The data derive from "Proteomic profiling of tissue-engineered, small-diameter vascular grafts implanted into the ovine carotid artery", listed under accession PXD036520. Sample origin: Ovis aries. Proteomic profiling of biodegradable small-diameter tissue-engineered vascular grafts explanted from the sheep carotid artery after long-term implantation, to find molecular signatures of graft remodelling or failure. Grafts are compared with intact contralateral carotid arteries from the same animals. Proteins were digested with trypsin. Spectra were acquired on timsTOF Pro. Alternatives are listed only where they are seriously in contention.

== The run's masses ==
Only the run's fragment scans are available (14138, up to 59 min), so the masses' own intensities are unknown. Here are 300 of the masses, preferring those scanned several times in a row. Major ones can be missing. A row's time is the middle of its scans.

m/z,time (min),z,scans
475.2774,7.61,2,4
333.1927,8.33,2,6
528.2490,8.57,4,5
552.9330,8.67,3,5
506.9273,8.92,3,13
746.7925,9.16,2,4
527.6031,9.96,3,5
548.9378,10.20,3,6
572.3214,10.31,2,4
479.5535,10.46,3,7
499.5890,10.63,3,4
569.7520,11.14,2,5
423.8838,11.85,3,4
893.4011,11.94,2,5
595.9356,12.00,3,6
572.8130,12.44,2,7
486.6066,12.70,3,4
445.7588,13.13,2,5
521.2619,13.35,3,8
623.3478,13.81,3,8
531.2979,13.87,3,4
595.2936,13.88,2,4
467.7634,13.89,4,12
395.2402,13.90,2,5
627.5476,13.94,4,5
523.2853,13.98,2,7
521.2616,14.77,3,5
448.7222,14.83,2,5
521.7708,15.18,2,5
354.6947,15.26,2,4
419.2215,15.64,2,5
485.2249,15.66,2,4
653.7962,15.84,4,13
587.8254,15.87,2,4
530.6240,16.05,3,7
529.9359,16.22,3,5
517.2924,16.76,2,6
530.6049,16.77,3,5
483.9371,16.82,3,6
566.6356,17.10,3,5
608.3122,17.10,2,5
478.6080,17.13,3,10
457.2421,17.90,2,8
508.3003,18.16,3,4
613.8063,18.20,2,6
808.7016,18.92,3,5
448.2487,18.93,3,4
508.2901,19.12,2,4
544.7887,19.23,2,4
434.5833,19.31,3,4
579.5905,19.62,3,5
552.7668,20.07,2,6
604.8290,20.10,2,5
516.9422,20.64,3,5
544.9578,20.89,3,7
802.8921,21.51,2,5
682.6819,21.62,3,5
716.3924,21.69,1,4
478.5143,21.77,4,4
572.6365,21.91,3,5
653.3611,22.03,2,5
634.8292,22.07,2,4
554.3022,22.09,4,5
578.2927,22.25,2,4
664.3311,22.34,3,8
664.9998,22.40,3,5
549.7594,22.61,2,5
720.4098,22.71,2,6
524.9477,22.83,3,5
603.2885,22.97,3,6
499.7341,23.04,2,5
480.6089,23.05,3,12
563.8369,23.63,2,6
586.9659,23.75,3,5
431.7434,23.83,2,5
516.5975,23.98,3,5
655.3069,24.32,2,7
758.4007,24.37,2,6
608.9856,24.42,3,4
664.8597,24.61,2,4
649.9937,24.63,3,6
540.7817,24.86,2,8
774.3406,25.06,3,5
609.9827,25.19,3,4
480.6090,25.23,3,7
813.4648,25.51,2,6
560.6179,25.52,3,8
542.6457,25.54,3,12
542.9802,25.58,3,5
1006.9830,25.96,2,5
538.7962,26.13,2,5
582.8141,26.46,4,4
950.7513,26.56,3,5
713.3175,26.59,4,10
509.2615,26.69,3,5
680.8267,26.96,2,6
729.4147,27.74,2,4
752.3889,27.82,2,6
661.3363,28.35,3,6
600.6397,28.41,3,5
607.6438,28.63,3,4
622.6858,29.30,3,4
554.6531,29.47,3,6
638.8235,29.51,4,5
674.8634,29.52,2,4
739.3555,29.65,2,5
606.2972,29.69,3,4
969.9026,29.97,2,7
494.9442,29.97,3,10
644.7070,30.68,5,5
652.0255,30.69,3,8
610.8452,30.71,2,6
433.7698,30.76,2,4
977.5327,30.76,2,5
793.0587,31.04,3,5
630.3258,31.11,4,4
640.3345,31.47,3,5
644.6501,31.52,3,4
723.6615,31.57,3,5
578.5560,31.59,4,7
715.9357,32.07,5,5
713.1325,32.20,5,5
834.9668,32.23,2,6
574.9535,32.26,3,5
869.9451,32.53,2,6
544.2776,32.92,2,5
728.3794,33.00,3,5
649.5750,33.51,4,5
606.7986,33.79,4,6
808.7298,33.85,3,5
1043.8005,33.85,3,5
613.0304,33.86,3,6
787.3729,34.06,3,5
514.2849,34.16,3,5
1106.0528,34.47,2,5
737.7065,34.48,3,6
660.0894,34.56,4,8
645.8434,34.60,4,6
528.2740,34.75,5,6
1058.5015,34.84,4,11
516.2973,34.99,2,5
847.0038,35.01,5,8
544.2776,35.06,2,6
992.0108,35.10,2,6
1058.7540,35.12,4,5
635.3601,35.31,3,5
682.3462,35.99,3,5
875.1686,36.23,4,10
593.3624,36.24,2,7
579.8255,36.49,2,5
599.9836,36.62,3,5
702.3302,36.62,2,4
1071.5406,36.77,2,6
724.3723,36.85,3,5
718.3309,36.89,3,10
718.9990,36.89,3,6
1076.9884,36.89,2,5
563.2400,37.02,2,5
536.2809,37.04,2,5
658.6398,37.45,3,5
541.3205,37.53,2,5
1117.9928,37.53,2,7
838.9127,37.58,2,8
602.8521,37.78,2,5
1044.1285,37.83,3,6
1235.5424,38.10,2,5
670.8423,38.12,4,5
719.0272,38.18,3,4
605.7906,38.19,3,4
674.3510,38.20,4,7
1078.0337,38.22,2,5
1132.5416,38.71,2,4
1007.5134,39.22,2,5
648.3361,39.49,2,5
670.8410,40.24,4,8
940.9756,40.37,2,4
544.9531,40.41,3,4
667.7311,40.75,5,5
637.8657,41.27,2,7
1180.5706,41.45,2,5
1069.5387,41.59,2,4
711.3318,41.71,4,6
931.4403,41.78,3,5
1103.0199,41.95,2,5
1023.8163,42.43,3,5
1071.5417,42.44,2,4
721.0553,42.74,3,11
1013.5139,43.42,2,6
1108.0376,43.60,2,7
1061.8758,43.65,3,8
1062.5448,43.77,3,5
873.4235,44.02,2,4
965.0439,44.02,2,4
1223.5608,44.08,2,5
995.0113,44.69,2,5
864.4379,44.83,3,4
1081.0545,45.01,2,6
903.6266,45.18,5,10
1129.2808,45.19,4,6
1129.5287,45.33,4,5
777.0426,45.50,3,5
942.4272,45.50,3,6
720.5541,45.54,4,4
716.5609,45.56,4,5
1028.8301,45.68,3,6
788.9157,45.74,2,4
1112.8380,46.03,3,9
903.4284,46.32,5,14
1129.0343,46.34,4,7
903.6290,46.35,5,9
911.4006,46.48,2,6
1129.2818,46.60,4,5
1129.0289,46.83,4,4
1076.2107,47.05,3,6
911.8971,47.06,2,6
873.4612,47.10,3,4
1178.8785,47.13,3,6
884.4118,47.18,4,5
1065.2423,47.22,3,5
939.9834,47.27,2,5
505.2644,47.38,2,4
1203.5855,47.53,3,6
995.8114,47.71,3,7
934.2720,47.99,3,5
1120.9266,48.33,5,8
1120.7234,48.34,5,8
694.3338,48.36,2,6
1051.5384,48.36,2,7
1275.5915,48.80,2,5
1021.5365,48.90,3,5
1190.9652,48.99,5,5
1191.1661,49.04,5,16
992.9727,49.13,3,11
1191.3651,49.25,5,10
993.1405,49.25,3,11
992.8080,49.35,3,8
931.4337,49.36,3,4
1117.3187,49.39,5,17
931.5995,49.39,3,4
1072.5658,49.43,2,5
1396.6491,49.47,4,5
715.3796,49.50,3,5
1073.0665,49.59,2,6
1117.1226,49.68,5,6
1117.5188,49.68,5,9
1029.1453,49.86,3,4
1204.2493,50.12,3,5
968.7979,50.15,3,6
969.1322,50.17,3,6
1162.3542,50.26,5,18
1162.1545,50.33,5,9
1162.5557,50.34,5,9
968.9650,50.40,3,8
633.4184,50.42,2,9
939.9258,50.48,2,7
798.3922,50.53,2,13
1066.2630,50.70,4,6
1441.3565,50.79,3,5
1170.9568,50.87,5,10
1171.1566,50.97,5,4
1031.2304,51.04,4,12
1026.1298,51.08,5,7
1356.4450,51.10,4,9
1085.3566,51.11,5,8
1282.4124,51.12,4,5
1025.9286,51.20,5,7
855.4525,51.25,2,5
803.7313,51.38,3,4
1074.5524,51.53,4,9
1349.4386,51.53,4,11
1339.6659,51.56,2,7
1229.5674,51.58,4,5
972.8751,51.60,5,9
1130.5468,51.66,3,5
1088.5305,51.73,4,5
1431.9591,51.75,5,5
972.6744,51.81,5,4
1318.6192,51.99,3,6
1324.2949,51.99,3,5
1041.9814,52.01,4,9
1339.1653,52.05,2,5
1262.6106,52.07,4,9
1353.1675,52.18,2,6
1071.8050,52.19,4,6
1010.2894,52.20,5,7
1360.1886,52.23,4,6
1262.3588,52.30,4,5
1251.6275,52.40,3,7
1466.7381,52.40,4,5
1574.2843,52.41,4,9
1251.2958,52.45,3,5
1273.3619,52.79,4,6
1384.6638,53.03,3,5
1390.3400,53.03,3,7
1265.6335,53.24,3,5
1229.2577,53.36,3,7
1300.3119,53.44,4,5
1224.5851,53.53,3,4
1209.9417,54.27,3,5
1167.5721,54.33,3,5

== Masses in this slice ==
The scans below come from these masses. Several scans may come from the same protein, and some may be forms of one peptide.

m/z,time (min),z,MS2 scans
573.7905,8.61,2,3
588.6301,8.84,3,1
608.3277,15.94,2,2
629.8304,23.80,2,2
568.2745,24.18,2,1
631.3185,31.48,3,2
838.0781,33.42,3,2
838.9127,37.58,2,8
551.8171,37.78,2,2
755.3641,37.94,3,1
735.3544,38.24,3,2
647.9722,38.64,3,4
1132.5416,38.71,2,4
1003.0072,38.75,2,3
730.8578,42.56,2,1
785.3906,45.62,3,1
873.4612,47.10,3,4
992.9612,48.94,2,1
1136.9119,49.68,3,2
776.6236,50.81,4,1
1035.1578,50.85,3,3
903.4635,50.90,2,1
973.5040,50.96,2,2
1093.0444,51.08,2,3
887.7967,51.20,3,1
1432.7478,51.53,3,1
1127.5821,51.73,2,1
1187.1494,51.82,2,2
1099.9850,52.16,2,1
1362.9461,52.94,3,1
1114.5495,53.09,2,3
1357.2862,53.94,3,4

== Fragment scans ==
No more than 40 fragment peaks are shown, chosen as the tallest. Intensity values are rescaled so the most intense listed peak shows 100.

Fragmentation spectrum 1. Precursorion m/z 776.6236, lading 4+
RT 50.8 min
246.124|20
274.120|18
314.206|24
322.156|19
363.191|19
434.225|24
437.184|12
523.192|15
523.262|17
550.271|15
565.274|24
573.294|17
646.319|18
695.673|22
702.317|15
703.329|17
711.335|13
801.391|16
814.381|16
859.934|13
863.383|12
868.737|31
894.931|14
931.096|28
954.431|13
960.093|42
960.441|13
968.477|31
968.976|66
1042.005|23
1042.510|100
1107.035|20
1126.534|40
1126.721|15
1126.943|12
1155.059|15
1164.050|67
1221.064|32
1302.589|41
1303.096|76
Interpreted peaks:
314.206 → b3
363.191 → y3
434.225 → y4
437.184 → internal-SWY
523.262 → y9++
565.274 → y5
702.317 → y6
801.391 → y7
814.381 → y21+++
868.737 → y22+++
968.477 → y17++
968.976 → y17++ isotope
1042.005 → y18++
1155.059 → y20-NH3++
1221.064 → y21++
1302.589 → y22++
1303.096 → y22++ isotope
What it could be:
1. LISWYDNEFGYSNRVVDLMVHMASKE (90%)
From: Glyceraldehyde-3-phosphate dehydrogenase (GAPDH, Q28554)

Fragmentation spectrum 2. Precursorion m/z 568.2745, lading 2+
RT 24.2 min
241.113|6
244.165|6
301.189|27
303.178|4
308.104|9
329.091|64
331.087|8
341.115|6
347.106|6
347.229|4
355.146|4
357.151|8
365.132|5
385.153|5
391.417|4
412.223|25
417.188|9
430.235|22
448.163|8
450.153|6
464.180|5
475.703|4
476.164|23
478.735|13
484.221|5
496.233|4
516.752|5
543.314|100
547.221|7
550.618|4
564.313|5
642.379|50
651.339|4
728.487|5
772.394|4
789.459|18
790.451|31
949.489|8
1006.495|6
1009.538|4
Interpreted peaks:
244.165 → y2
301.189 → y3
329.091 → b3-H2O
347.106 → b3
365.132 → internal-GC(cam)F
412.223 → y4-H2O
430.235 → y4
476.164 → b4-H2O
543.314 → y5
642.379 → y6
789.459 → y7
949.489 → y8
1006.495 → y9
What it could be:
1. EGC(cam)FVLEGPK (99%)
From: Albumin (ALB, P14639)

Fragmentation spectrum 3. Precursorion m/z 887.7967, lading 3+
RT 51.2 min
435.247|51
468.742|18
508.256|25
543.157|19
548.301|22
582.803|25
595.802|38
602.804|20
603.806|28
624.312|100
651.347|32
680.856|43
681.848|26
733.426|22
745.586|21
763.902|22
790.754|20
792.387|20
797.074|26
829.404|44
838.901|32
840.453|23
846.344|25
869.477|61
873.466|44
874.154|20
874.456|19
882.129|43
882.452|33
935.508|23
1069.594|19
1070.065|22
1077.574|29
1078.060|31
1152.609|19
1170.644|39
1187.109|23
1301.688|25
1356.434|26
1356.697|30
Interpreted peaks:
435.247 → y8++
508.256 → b4
548.301 → y5
595.802 → b10++
624.312 → b11++
651.347 → y12++
680.856 → b12++
792.387 → b6
869.477 → y8
882.129 → precursor-NH3+++
935.508 → y18++
1069.594 → y10
1077.574 → y20++
1170.644 → y11
1301.688 → y12
What it could be:
1. (carb)-VIHDHFGIVEGLMTTVHAITATQK (30%)
From: Glyceraldehyde-3-phosphate dehydrogenase (GAPDH, Q28554), if the peptide is right

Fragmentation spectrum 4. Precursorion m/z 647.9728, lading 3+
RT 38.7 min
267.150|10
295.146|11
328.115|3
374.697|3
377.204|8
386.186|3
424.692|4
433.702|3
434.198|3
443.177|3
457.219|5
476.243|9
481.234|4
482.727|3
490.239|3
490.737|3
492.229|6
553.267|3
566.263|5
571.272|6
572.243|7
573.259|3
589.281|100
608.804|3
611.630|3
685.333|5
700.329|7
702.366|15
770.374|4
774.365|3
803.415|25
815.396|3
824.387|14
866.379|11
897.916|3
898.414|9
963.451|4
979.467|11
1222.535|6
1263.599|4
Interpreted peaks:
267.150 → a2
295.146 → b2
377.204 → y3
424.692 → b7-H2O++
433.702 → b7++
443.177 → internal-PDTE
457.219 → internal-TFHA
481.234 → b8-H2O++
490.239 → b8++
490.737 → b8++ isotope
492.229 → y4
571.272 → y5-H2O
589.281 → y5
685.333 → y6-NH3
700.329 → y12++
702.366 → y6
774.365 → b13-H2O++
803.415 → y7
815.396 → y14-H2O++
824.387 → y14++
866.379 → b7
897.916 → y15++
898.414 → b15++
963.451 → y8
979.467 → b8
1222.535 → b10-H2O
What it could be:
1. FFTFHADIC(cam)TLPDTEK (99%)
From: Albumin (ALB, P14639)

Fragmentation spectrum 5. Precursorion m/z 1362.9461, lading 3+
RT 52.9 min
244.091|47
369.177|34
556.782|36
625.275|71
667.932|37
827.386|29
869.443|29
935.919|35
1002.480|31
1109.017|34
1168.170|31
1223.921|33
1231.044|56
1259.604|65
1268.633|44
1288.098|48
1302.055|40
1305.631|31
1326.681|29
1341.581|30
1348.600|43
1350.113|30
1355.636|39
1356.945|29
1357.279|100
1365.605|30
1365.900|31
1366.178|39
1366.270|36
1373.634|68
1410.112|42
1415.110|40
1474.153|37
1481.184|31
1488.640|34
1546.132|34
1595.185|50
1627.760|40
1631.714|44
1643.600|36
Interpreted peaks:
244.091 → internal-ADG
369.177 → b4-NH3
625.275 → y5
827.386 → b8
1109.017 → y20++
1268.633 → b12
1355.636 → y11-H2O
1356.945 → precursor-H2O+++
1357.279 → precursor-NH3+++
1365.605 → b13-H2O
1373.634 → y11
1410.112 → y25++
1474.153 → y26++
1595.185 → y28++
1627.760 → b15
What it could be:
1. SLGQNPTEAELQDMINEVDADGN(deam)GTIDFPEFLTMM(ox)AR (25%)
2. SLGQNPTEAELQDMINEVDADGN(deam)GTIDFPEFLTM(ox)MAR (25%)
Positional isomers that this scan does not fully resolve.
From: Calmodulin (CALM2, Q6YNX6), if the peptide is right

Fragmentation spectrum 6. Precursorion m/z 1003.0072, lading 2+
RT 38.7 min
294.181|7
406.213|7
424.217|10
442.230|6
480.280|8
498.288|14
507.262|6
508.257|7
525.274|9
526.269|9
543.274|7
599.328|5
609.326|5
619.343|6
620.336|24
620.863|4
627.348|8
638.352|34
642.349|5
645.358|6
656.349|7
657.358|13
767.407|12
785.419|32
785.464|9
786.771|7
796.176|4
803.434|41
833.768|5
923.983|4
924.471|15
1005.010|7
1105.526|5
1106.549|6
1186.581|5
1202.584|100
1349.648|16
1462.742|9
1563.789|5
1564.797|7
Interpreted peaks:
424.217 → b5-H2O
442.230 → b5
498.288 → internal-PSVTL
525.274 → b6-H2O
543.274 → b6
638.352 → b7-H2O
645.358 → internal-PSVTLF
656.349 → b7
785.419 → b8-H2O
803.434 → b8
923.983 → y17++
1105.526 → y10
1202.584 → y11
1349.648 → y12
1462.742 → y13
1563.789 → y14
1564.797 → y14 isotope
What it could be:
1. SAPSVTLFPPSTEELSTNK (90%)
From: a variant or close relative of Ig-like domain-containing protein (JEQ12_007521, A0A836CU14)

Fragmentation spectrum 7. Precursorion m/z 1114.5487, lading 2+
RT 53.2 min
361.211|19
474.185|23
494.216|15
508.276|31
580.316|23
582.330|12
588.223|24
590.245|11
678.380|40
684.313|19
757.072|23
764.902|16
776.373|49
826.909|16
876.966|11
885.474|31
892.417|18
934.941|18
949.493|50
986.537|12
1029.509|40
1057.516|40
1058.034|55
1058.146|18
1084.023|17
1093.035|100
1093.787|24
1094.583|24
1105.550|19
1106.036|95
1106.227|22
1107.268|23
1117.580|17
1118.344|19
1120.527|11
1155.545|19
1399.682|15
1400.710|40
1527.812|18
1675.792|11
Interpreted peaks:
361.211 → y3
508.276 → y4
588.223 → b5
678.380 → y6
949.493 → y16++
1029.509 → b9
1057.516 → y18++
1105.550 → precursor-H2O++
1106.036 → precursor-NH3++
1399.682 → y12
1527.812 → y13
What it could be:
1. (carb)-ATDEQLKTVMENFVAFVDK (60%)
From: Albumin (ALB, P14639), if the peptide is right

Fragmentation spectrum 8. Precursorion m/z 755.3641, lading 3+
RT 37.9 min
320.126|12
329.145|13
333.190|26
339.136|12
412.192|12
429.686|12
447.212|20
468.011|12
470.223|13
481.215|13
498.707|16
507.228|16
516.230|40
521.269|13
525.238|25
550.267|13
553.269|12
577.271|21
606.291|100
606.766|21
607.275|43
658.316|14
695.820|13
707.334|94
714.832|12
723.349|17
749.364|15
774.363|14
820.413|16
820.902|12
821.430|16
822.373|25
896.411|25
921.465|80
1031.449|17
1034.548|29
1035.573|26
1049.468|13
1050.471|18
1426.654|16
Interpreted peaks:
333.190 → y2
447.212 → b8++
525.238 → b10-H2O++
606.291 → y5
606.766 → b11-H2O++
707.334 → y6
749.364 → precursor-H2O+++
820.413 → y7
820.902 → b15-H2O++
822.373 → b7
921.465 → y8
1034.548 → y9
1049.468 → b10-H2O
1050.471 → b19-H2O++
1426.654 → b13-H2O
What it could be:
1. (carb)-QSNSKYAASSYLTLTGSEWK (30%)
From: Ig-like domain-containing protein (JEQ12_007521, A0A836CU14), if the peptide is right

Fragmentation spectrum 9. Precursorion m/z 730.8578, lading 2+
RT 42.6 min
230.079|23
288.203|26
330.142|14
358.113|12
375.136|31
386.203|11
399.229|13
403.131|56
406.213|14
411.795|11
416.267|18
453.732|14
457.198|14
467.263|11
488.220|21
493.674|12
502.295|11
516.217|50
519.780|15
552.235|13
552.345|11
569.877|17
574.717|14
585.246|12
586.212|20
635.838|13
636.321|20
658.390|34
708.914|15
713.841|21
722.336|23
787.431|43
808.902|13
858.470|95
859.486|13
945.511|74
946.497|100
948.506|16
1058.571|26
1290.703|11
Interpreted peaks:
230.079 → internal-DN
288.203 → y2
375.136 → a3
386.203 → internal-NLSA
399.229 → y3-NH3
403.131 → b3
416.267 → y3
488.220 → a4
516.217 → b4
586.212 → b5-NH3
658.390 → y5
722.336 → precursor-NH3++
787.431 → y6
858.470 → y7
945.511 → y8
1058.571 → y9
What it could be:
1. (ac)-MDNLSAEEIQLR (99%)
From: Synaptosome associated protein 23 (SNAP23, A0AC11BXT0)

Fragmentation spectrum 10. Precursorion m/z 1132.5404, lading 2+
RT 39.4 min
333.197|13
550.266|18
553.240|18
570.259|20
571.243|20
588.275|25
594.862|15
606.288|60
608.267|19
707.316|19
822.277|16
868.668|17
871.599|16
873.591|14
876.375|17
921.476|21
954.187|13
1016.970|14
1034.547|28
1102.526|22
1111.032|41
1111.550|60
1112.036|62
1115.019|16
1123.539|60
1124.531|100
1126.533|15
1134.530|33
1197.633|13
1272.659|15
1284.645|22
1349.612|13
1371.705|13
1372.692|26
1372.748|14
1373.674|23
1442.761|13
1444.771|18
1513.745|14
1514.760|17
Interpreted peaks:
333.197 → y2
570.259 → b5-H2O
571.243 → b5-NH3
588.275 → b5
606.288 → y5
876.375 → b8-NH3
921.476 → y8
1034.547 → y9
1123.539 → precursor-H2O++
1197.633 → y10
1284.645 → y11
1371.705 → y12
1513.745 → y14
1514.760 → y14 isotope
What it could be:
1. (carb)-QSNSKYAASSYLTLTGSEWK (30%)
2. QSNSK(carb)YAASSYLTLTGSEWK (10%)
Positional isomers that this scan does not fully resolve.
From: Ig-like domain-containing protein (JEQ12_007521, A0A836CU14), if the peptide is right

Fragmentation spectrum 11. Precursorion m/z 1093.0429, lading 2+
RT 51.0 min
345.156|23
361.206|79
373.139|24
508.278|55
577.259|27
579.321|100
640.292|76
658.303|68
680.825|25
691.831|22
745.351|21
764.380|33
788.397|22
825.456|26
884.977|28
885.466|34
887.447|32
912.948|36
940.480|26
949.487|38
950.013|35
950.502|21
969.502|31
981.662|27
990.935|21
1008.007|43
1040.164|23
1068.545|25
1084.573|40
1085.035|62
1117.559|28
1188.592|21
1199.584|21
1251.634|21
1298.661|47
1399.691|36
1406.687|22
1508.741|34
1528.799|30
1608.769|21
Interpreted peaks:
361.206 → y3
373.139 → internal-DEQ
508.278 → y4
579.321 → y5
640.292 → b6-H2O
658.303 → b6
680.825 → b12++
691.831 → y12-NH3++
745.351 → b13-H2O++
825.456 → y7
884.977 → y15++
887.447 → b8
912.948 → b16++
940.480 → y16-H2O++
949.487 → y16++
969.502 → b9-NH3
1068.545 → y9
1117.559 → b10
1199.584 → y10
1298.661 → y11
1399.691 → y12
What it could be:
1. ATDEQLKTVMENFVAFVDK (99%)
From: Albumin (ALB, P14639)

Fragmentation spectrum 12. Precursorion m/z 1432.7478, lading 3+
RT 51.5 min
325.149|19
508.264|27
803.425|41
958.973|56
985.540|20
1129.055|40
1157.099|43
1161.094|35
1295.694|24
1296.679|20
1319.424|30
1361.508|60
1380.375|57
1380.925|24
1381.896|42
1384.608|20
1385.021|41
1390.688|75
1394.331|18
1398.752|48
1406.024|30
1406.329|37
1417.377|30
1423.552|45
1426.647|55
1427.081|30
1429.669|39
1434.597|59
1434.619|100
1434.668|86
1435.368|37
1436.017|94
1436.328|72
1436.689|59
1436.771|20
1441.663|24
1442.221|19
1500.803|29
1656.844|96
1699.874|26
Interpreted peaks:
325.149 → b4-H2O
803.425 → b8
985.540 → y9
1157.099 → b22++
1295.694 → y11
What it could be:
1. SAPSVTLFPPSKEELDTNKATVVC(cam)LISDFYPGSVNVVWK picked at isotope +1 (60%)
From: Ig-like domain-containing protein (JEQ12_007521, A0A836CU14), if the peptide is right

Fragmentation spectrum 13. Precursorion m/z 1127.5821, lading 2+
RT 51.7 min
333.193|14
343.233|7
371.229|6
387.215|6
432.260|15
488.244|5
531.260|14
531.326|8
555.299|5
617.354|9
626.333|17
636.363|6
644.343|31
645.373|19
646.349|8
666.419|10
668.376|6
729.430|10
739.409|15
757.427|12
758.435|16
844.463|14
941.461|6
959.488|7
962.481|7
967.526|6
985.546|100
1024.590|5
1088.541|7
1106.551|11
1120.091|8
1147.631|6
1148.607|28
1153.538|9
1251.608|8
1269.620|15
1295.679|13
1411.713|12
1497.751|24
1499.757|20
Interpreted peaks:
333.193 → y2
343.233 → a4
371.229 → b4
432.260 → y3
531.260 → b5
531.326 → y4
626.333 → b6-H2O
644.343 → b6
645.373 → y5
729.430 → a7
757.427 → b7
844.463 → b8
959.488 → b9
985.546 → y9
1088.541 → b10-H2O
1106.551 → b10
1148.607 → y10
1251.608 → b11-H2O
1269.620 → b11
1295.679 → y11
1497.751 → y13
What it could be:
1. ATVVC(cam)LISDFYPGSVNVVWK (99%)
From: Ig-like domain-containing protein (JEQ12_007521, A0A836CU14)

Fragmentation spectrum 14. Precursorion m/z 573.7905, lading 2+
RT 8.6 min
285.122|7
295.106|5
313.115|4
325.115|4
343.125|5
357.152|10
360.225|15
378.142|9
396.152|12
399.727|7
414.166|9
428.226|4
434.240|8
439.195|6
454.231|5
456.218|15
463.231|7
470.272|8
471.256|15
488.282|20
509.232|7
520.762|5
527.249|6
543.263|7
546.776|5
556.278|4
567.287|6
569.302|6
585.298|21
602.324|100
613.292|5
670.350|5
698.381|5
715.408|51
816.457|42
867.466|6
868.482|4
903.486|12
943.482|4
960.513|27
Interpreted peaks:
313.115 → b4-H2O
357.152 → internal-NQN
360.225 → y3
399.727 → y7-H2O++
414.166 → b5-H2O
456.218 → internal-NQNV
470.272 → y4-H2O
471.256 → y4-NH3
488.282 → y4
527.249 → b6-H2O
585.298 → y5-NH3
602.324 → y5
698.381 → y6-NH3
715.408 → y6
816.457 → y7
903.486 → y8
943.482 → y9-NH3
960.513 → y9
What it could be:
1. ADGSTINQNVK (99%)
From: Ig-like domain-containing protein (JEQ12_007521, A0A836CU14)

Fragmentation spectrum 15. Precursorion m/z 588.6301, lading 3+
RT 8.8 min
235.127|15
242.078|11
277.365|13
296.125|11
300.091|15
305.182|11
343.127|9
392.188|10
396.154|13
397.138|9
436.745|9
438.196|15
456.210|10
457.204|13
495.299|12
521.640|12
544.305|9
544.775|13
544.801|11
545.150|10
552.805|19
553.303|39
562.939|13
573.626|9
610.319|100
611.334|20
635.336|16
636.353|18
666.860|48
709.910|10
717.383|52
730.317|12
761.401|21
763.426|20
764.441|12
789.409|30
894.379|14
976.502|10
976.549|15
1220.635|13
Interpreted peaks:
305.182 → y3
457.204 → internal-N(deam)QNV
552.805 → y10++
610.319 → y11++
635.336 → y6
666.860 → y12++
717.383 → y13++
763.426 → y7
789.409 → y15++
976.549 → y9
What it could be:
1. ADGSTIN(deam)QNVKTTQASK (95%)
From: Ig-like domain-containing protein (JEQ12_007521, A0A836CU14)

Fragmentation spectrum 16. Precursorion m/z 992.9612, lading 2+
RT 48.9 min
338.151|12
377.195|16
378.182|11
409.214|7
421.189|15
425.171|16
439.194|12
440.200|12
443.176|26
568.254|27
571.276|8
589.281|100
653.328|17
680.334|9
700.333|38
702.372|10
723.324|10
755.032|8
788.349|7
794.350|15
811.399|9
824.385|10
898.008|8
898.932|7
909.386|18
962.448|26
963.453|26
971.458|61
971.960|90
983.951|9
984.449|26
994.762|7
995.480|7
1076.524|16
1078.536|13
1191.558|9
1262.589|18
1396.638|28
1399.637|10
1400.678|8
Against scan 4, this peptide measures about 43.01 Da heavier. The peaks in common include scan 4's y5, y6, y8, y12++ and y14++. Shifted by that mass: that scan's b2 to 338.151, b7 to 909.386.
Interpreted peaks:
338.151 → b2
421.189 → b3-H2O
439.194 → b3
443.176 → internal-PDTE
568.254 → b4-H2O
571.276 → y5-H2O
589.281 → y5
700.333 → y12++
702.372 → y6
723.324 → b5
794.350 → b6
824.385 → y14++
909.386 → b7
963.453 → y8
983.951 → precursor-H2O++
984.449 → precursor-NH3++
1076.524 → y9
1191.558 → y10
1262.589 → y11
1396.638 → b11
1399.637 → y12
What it could be:
1. (carb)-FFTFHADIC(cam)TLPDTEK (85%)
From: Albumin (ALB, P14639)

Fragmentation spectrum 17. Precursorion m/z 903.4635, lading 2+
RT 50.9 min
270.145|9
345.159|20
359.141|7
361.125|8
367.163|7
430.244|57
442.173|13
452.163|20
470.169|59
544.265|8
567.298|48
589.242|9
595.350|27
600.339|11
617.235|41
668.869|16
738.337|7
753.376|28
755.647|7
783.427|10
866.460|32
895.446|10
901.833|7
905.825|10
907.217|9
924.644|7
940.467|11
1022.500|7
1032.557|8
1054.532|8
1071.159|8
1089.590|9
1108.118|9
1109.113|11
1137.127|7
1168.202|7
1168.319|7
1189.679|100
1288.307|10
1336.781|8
Interpreted peaks:
359.141 → b3
430.244 → y4
442.173 → a4
452.163 → b4-H2O
470.169 → b4
567.298 → y5
589.242 → a5
595.350 → y10++
617.235 → b5
668.869 → y11++
753.376 → y6
866.460 → y7
940.467 → b8
1189.679 → y10
What it could be:
1. C(cam)PTQ(-nh3)FPLILWHPSAR (75%)
From: Niban apoptosis regulator 2 (NIBAN2, A0AC11D6W6), if the peptide is right

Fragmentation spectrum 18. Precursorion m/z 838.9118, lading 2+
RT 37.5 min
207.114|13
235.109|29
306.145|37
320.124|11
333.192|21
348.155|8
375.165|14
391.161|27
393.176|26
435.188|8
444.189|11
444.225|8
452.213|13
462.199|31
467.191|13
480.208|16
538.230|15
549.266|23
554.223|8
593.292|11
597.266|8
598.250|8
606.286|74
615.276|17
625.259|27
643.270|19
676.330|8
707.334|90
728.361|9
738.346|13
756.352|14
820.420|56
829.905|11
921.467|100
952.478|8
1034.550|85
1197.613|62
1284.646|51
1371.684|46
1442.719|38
Interpreted peaks:
207.114 → a2
235.109 → b2
306.145 → b3
333.192 → y2
375.165 → b4-H2O
393.176 → b4
444.225 → y3-H2O
452.213 → a5
462.199 → b5-H2O
480.208 → b5
549.266 → y4
606.286 → y5
615.276 → a6
625.259 → b6-H2O
643.270 → b6
707.334 → y6
728.361 → a7
738.346 → b7-H2O
756.352 → b7
820.420 → y7
829.905 → precursor-H2O++
921.467 → y8
952.478 → b9-H2O
1034.550 → y9
1197.613 → y10
1284.646 → y11
1371.684 → y12
1442.719 → y13
What it could be:
1. YAASSYLTLTGSEWK (99%)
From: Ig-like domain-containing protein (JEQ12_007521, A0A836CU14)

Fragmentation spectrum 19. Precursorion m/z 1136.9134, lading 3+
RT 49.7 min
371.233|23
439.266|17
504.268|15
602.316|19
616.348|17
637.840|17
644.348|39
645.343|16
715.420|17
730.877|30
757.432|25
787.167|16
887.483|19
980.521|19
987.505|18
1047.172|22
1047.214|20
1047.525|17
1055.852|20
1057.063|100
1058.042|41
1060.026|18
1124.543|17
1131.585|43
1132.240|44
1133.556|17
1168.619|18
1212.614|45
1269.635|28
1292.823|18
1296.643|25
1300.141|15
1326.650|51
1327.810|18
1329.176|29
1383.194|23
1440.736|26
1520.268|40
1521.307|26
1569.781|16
Interpreted peaks:
371.233 → b4
602.316 → y5
616.348 → a6
637.840 → y12++
644.348 → b6
715.420 → y6
730.877 → y13++
757.432 → b7
1057.063 → y20++
1133.556 → b10
1269.635 → y23++
1296.643 → b11
1326.650 → y24++
1383.194 → y25++
What it could be:
1. ATVVC(cam)LINDFYPGSVNVVWKADGSTINQNVK (90%)
From: a variant or close relative of Ig-like domain-containing protein (JEQ12_007521, A0A836CU14)

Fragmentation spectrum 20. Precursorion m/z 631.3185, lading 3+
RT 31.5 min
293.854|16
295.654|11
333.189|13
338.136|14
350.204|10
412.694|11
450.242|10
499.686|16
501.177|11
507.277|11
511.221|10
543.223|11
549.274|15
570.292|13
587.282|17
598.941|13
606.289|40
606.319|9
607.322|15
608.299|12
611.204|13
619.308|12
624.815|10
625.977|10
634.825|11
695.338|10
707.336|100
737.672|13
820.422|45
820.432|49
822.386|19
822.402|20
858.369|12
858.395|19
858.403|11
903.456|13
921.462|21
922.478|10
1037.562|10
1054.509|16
Compared with scan 18, this peptide measures about 215.12 Da heavier. Shared peaks include that scan's y2, y4, y5, y6, y7 and y8. Moved by the same mass: that scan's b2 to 450.242 (b4 here), b4 to 608.299 (b6 here), b5 to 695.338 (b7 here), b6 to 858.403 (b8 here).
Interpreted peaks:
295.654 → b6-H2O++
333.189 → y2
338.136 → internal-SSY
450.242 → b4
549.274 → y4
606.289 → y5
608.299 → b6
634.825 → b12-H2O++
695.338 → b7
707.336 → y6
820.422 → y7
858.403 → b8
903.456 → y8-H2O
921.462 → y8
1054.509 → b10-H2O
What it could be:
1. SKYAASSYLTLTGSEWK (99%)
From: Ig-like domain-containing protein (JEQ12_007521, A0A836CU14)

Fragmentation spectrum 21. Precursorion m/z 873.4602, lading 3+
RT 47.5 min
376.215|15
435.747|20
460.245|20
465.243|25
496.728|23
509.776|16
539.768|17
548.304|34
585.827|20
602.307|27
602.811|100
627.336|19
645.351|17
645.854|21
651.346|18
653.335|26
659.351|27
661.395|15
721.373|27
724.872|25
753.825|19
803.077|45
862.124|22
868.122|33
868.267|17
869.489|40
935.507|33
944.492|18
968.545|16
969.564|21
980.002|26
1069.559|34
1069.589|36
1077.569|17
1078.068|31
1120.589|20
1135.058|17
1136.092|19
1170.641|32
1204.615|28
Interpreted peaks:
376.215 → y3
460.245 → b8++
465.243 → b4
509.776 → b9++
548.304 → y5
585.827 → y11++
602.307 → b5
602.811 → b11++
651.346 → y12++
659.351 → b12++
661.395 → y6
724.872 → b13++
869.489 → y8
935.507 → y18++
968.545 → y9
1069.589 → y10
1077.569 → y20++
1078.068 → y20++ isotope
1170.641 → y11
1204.615 → b11
What it could be:
1. VIHDHFGIVEGLMTTVHAITATQK (99%)
From: Glyceraldehyde-3-phosphate dehydrogenase (GAPDH, Q28554)

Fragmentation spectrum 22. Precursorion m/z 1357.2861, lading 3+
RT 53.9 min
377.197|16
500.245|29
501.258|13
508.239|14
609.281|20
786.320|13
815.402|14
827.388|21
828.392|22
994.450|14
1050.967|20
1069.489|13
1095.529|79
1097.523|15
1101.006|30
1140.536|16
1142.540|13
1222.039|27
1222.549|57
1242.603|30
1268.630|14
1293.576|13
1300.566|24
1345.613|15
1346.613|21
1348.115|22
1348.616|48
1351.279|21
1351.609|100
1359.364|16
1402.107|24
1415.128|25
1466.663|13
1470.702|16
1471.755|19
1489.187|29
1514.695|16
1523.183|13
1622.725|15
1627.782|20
Interpreted peaks:
377.197 → y3
500.245 → b5
508.239 → y4
609.281 → y5
827.388 → b8
828.392 → b8 isotope
1050.967 → y19++
1095.529 → y9
1140.536 → b11
1222.039 → y22++
1222.549 → y22++ isotope
1242.603 → y10
1268.630 → b12
1351.279 → precursor-H2O+++
1351.609 → precursor-NH3+++
1470.702 → y12
1514.695 → b14
1627.782 → b15
What it could be:
1. SLGQNPTEAELQDMINEVDADGNGTIDFPEFLTMMAR (90%)
From: Calmodulin (CALM2, Q6YNX6)

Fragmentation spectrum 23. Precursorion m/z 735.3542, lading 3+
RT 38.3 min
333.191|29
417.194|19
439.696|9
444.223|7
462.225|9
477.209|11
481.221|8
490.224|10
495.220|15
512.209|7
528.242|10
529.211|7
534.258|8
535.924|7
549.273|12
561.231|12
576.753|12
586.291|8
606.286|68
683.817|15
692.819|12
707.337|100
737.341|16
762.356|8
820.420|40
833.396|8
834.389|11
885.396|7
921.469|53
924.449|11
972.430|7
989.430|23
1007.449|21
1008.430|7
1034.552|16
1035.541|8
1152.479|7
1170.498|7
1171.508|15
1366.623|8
Against scan 20, the neutral mass is about 312.11 Da heavier. Shared peaks include that scan's y2, y4, y5, y6, y7 and y8. Shifted by that mass: that scan's b4 to 762.356 (b7 here), b7 to 1007.449 (b10 here), b8 to 1170.498 (b11 here).
Interpreted peaks:
333.191 → y2
417.194 → b8++
444.223 → y3-H2O
495.220 → b10-H2O++
528.242 → b5
549.273 → y4
576.753 → b11-H2O++
606.286 → y5
683.817 → b13-H2O++
692.819 → b13++
707.337 → y6
762.356 → b7
820.420 → y7
921.469 → y8
989.430 → b10-H2O
1007.449 → b10
1034.552 → y9
1152.479 → b11-H2O
1170.498 → b11
1366.623 → b13-H2O
What it could be:
1. (pyro)-QSNSKYAASSYLTLTGSEWK (99%)
From: Ig-like domain-containing protein (JEQ12_007521, A0A836CU14)

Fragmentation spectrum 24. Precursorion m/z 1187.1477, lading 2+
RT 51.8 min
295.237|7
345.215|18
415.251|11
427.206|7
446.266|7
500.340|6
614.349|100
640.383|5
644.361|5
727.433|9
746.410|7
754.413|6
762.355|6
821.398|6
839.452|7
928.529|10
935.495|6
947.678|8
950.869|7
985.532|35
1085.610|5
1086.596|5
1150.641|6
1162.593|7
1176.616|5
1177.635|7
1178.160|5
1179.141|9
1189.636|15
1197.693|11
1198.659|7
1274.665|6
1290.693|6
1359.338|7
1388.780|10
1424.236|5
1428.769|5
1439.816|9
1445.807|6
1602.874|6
Interpreted peaks:
345.215 → y3
415.251 → b4
446.266 → y4
614.349 → y6
727.433 → y7
754.413 → b7-NH3
985.532 → y10
1176.616 → b10
1178.160 → precursor-H2O++
1197.693 → y12
1388.780 → b12
1428.769 → b13-NH3
1439.816 → y14
1445.807 → b13
1602.874 → y15
What it could be:
1. ILTSLDQYLELVGNSLPATTPK (90%)
From: Niban apoptosis regulator 2 (NIBAN2, A0AC11D6W6)

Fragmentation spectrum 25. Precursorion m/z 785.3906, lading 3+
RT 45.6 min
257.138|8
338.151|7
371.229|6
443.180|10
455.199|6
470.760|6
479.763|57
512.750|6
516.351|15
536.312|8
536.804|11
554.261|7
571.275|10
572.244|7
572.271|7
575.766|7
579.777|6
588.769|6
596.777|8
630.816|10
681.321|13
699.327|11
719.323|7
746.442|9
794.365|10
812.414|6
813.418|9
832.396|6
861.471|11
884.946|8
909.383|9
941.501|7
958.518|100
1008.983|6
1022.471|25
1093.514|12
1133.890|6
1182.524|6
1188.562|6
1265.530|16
Against scan 16, this peptide measures about 369.24 Da heavier. The peaks in common include that scan's b2, b6 and b7. Moved by the same mass, divided by the ion's charge: scan 16's y5 to 958.518 (y8 here), y12++ to 884.946 (y15++ here).
Interpreted peaks:
338.151 → b2
371.229 → y3-NH3
443.180 → internal-PDTE
455.199 → b7++
470.760 → y8-H2O++
479.763 → y8++
516.351 → y4
536.312 → y9++
571.275 → internal-PDTEK
699.327 → internal-PDTEKQ
746.442 → y6
794.365 → b6
861.471 → y7
884.946 → y15++
909.383 → b7
941.501 → y8-NH3
958.518 → y8
1022.471 → b8
1182.524 → b9
1265.530 → b10-H2O
What it could be:
1. (carb)-FFTFHADIC(cam)TLPDTEKQIK (75%)
From: Albumin (ALB, P14639), if the peptide is right

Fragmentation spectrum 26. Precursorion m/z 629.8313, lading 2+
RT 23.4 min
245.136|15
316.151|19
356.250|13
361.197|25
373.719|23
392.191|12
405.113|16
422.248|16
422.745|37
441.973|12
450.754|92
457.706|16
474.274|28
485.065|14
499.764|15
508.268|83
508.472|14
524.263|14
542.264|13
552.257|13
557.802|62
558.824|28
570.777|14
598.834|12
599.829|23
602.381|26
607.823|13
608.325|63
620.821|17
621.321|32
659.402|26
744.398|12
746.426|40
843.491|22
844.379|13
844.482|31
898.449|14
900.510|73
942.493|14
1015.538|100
Interpreted peaks:
361.197 → y2
373.719 → y6++
422.248 → y7++
450.754 → y8++
474.274 → y3
499.764 → y9-NH3++
508.268 → y9++
557.802 → y10++
602.381 → y4
620.821 → precursor-H2O++
621.321 → precursor-NH3++
659.402 → y5
746.426 → y6
843.491 → y7
898.449 → b9
900.510 → y8
1015.538 → y9
What it could be:
1. (carb)-TVDGPSGKLWR (90%)
From: Glyceraldehyde-3-phosphate dehydrogenase (GAPDH, Q28554)

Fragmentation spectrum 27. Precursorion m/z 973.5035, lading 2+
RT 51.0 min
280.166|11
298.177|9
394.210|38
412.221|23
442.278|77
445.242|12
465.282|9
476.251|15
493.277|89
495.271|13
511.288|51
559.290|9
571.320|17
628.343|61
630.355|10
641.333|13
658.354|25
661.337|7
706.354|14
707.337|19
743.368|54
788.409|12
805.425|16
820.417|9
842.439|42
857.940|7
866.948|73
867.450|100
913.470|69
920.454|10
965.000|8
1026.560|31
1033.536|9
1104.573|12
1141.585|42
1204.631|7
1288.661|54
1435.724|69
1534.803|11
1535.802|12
Interpreted peaks:
280.166 → internal-PTV-H2O
298.177 → internal-PTV
394.210 → b4-H2O
412.221 → b4
442.278 → y4
445.242 → internal-PTVF
493.277 → b5-H2O
511.288 → b5
571.320 → y5
628.343 → y6
641.333 → b6-NH3
658.354 → b6
707.337 → internal-PTVFFD
743.368 → y7
805.425 → b7
842.439 → y8
857.940 → y16-H2O++
866.948 → y16++
867.450 → y16++ isotope
913.470 → y9
920.454 → b8
965.000 → precursor-NH3++
1026.560 → y10
1033.536 → b9
1104.573 → b10
1141.585 → y11
1288.661 → y12
1435.724 → y13
1534.803 → y14
1535.802 → y14 isotope
What it could be:
1. VNPTVFFDIAVDGEPLGR (99%)
From: Peptidylprolyl isomerase A (PPIA, A0AC11ASR1)

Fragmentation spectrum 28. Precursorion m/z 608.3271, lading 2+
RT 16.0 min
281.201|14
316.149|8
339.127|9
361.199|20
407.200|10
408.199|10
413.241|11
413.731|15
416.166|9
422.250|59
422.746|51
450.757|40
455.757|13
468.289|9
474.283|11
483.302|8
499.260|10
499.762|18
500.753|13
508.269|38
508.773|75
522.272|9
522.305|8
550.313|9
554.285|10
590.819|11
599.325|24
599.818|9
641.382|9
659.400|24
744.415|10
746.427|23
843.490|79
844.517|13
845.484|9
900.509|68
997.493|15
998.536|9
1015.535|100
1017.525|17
Relative to scan 26, this peptide measures about 43.01 Da lighter. Shared peaks include scan 26's y5, y6, y7, y7++, y8, y8++, y9 and y9++.
Interpreted peaks:
316.149 → b3
361.199 → y2
413.241 → y7-H2O++
413.731 → y7-NH3++
422.250 → y7++
450.757 → y8++
474.283 → y3
499.260 → y9-H2O++
499.762 → y9-NH3++
508.269 → y9++
599.325 → precursor-H2O++
599.818 → precursor-NH3++
659.400 → y5
746.427 → y6
843.490 → y7
900.509 → y8
1015.535 → y9
What it could be:
1. TVDGPSGKLWR (99%)
From: Glyceraldehyde-3-phosphate dehydrogenase (GAPDH, Q28554)

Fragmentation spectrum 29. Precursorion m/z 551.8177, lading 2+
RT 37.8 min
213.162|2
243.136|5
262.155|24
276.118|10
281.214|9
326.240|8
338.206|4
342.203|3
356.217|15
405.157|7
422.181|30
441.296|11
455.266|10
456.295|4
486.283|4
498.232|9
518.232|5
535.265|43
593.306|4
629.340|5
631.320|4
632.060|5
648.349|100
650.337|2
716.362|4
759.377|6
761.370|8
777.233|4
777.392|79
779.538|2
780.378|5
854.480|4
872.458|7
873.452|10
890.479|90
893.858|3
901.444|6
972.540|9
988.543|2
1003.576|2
Interpreted peaks:
213.162 → b2
262.155 → y2
326.240 → b3
338.206 → internal-LIE-H2O
356.217 → internal-LIE
405.157 → y3-NH3
422.181 → y3
518.232 → y4-NH3
535.265 → y4
631.320 → y5-NH3
648.349 → y5
759.377 → y6-H2O
777.392 → y6
872.458 → y7-H2O
873.452 → y7-NH3
890.479 → y7
1003.576 → y8
What it could be:
1. VLIEILC(cam)SR (99%)
From: Annexin A7 (ANXA7, A0AC11CAN2)

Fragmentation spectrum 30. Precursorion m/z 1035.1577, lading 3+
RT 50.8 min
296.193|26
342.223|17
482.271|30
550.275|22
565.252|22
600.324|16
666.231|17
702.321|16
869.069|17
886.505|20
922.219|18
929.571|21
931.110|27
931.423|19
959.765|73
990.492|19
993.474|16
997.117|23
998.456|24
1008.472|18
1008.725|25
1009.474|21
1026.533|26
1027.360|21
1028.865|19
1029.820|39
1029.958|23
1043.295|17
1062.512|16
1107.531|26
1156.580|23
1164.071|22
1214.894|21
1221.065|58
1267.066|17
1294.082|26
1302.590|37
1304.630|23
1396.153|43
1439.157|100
Same neutral mass as scan 1, at another charge and at about the same time. Shared peaks include that scan's y6, y21++ and y22++.
Interpreted peaks:
296.193 → b3-H2O
482.271 → b4-H2O
702.321 → y6
959.765 → y24+++
1221.065 → y21++
1294.082 → y22-NH3++
1302.590 → y22++
1439.157 → y24++
What it could be:
1. LISWYDNEFGYSNRVVDLMVHMASKE (60%)
From: Glyceraldehyde-3-phosphate dehydrogenase (GAPDH, Q28554), if the peptide is right

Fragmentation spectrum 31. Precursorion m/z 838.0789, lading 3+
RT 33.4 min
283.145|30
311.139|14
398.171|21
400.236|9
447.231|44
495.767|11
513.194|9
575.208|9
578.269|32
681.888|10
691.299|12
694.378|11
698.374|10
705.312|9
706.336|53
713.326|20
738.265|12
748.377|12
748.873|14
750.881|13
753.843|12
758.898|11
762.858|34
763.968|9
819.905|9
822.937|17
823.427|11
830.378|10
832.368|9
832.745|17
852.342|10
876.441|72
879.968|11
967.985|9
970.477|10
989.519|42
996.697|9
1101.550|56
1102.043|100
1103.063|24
Interpreted peaks:
283.145 → a2
311.139 → b2
398.171 → b3
447.231 → y4
513.194 → b4
578.269 → y5
694.378 → y13++
706.336 → y6
753.843 → b13-NH3++
758.898 → y14++
876.441 → y8
967.985 → b17++
989.519 → y9
1101.550 → y20++
1102.043 → y20++ isotope
What it could be:
1. YFSDNQLQEGKNVIGLQMGTNR (99%)
From: Transgelin 2 (TAGLN2, A0AC11BGJ0)

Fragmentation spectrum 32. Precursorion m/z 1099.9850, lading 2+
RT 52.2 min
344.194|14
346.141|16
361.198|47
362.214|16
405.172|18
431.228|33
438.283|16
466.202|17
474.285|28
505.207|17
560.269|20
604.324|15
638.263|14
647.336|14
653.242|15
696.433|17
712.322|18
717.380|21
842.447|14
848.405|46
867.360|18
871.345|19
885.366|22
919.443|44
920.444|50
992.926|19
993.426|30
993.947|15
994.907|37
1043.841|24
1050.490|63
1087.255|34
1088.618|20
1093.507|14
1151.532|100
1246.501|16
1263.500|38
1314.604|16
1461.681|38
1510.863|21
Interpreted peaks:
344.194 → b3-H2O
361.198 → y2
362.214 → b3
431.228 → b4-H2O
474.285 → y3
560.269 → b5-H2O
717.380 → y5
848.405 → y6
867.360 → b7-H2O
885.366 → b7
919.443 → y7
920.444 → y7 isotope
992.926 → y15++
993.426 → y15++ isotope
1050.490 → y8
1151.532 → y9
1314.604 → y10
1461.681 → y11
What it could be:
1. TIFSEC(cam)FYTMAMNELWR (99%)
From: Renin binding protein (RENBP, A0AC11CIR3)

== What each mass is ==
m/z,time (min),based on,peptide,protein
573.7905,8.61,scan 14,ADGSTINQNVK,Ig-like domain-containing protein (A0A836CU14)
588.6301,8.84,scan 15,ADGSTIN(deam)QNVKTTQASK,Ig-like domain-containing protein (A0A836CU14)
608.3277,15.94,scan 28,TVDGPSGKLWR,GAPDH
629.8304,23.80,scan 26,(carb)-TVDGPSGKLWR,GAPDH
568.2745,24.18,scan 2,EGC(cam)FVLEGPK,ALB
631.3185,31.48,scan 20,SKYAASSYLTLTGSEWK,Ig-like domain-containing protein (A0A836CU14)
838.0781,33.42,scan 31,YFSDNQLQEGKNVIGLQMGTNR,TAGLN2
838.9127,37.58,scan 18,YAASSYLTLTGSEWK,Ig-like domain-containing protein (A0A836CU14)
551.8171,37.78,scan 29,VLIEILC(cam)SR,ANXA7
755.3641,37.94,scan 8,(carb)-QSNSKYAASSYLTLTGSEWK (only a guess),"Ig-like domain-containing protein (A0A836CU14), if the peptide is right"
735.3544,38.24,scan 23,(pyro)-QSNSKYAASSYLTLTGSEWK,Ig-like domain-containing protein (A0A836CU14)
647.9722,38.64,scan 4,FFTFHADIC(cam)TLPDTEK,ALB
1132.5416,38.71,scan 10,(carb)-QSNSKYAASSYLTLTGSEWK (only a guess),"Ig-like domain-containing protein (A0A836CU14), if the peptide is right"
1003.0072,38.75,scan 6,SAPSVTLFPPSTEELSTNK,a variant or close relative of Ig-like domain-containing protein (A0A836CU14)
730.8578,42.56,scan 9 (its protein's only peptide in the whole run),(ac)-MDNLSAEEIQLR,SNAP23 (rests on one peptide)
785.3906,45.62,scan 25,(carb)-FFTFHADIC(cam)TLPDTEKQIK (uncertain),"ALB, if the peptide is right"
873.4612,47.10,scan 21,VIHDHFGIVEGLMTTVHAITATQK,GAPDH
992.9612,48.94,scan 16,(carb)-FFTFHADIC(cam)TLPDTEK,ALB
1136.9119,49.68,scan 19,ATVVC(cam)LINDFYPGSVNVVWKADGSTINQNVK,a variant or close relative of Ig-like domain-containing protein (A0A836CU14)
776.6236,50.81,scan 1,LISWYDNEFGYSNRVVDLMVHMASKE,GAPDH
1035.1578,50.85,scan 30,LISWYDNEFGYSNRVVDLMVHMASKE (uncertain),"GAPDH, if the peptide is right"
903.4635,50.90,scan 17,C(cam)PTQ(-nh3)FPLILWHPSAR (uncertain),"NIBAN2, if the peptide is right"
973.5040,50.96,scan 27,VNPTVFFDIAVDGEPLGR,PPIA
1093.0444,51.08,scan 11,ATDEQLKTVMENFVAFVDK,ALB
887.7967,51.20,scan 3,(carb)-VIHDHFGIVEGLMTTVHAITATQK (only a guess),"GAPDH, if the peptide is right"
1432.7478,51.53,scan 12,SAPSVTLFPPSKEELDTNKATVVC(cam)LISDFYPGSVNVVWK picked at isotope +1 (uncertain),"Ig-like domain-containing protein (A0A836CU14), if the peptide is right"
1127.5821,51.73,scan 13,ATVVC(cam)LISDFYPGSVNVVWK,Ig-like domain-containing protein (A0A836CU14)
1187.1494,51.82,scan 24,ILTSLDQYLELVGNSLPATTPK,NIBAN2
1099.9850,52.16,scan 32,TIFSEC(cam)FYTMAMNELWR,RENBP
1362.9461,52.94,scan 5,SLGQNPTEAELQDMINEVDADGN(deam)GTIDFPEFLTMM(ox)AR (only a guess),"CALM2, if the peptide is right"
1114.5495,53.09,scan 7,(carb)-ATDEQLKTVMENFVAFVDK (uncertain),"ALB, if the peptide is right"
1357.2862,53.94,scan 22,SLGQNPTEAELQDMINEVDADGNGTIDFPEFLTMMAR,CALM2

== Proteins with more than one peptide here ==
- Scans 1, 21, 26 and 28: 3 peptides of Glyceraldehyde-3-phosphate dehydrogenase (GAPDH, Q28554). These scans cover residues 150-184 and 297-322 of its 322 residues. Scans 3 and 30 may belong here too.
- Scans 2, 4, 11 and 16: 3 peptides of Albumin (ALB, P14639). These scans cover residues 529-544, 562-580 and 588-597 of its 607 residues. Scans 7 and 25 may belong here too.
- Scans 6, 13, 14, 15, 18, 19, 20 and 23: 8 peptides of Ig-like domain-containing protein (JEQ12_007521, A0A836CU14) or of its close relatives. Scans 8, 10 and 12 may belong here too.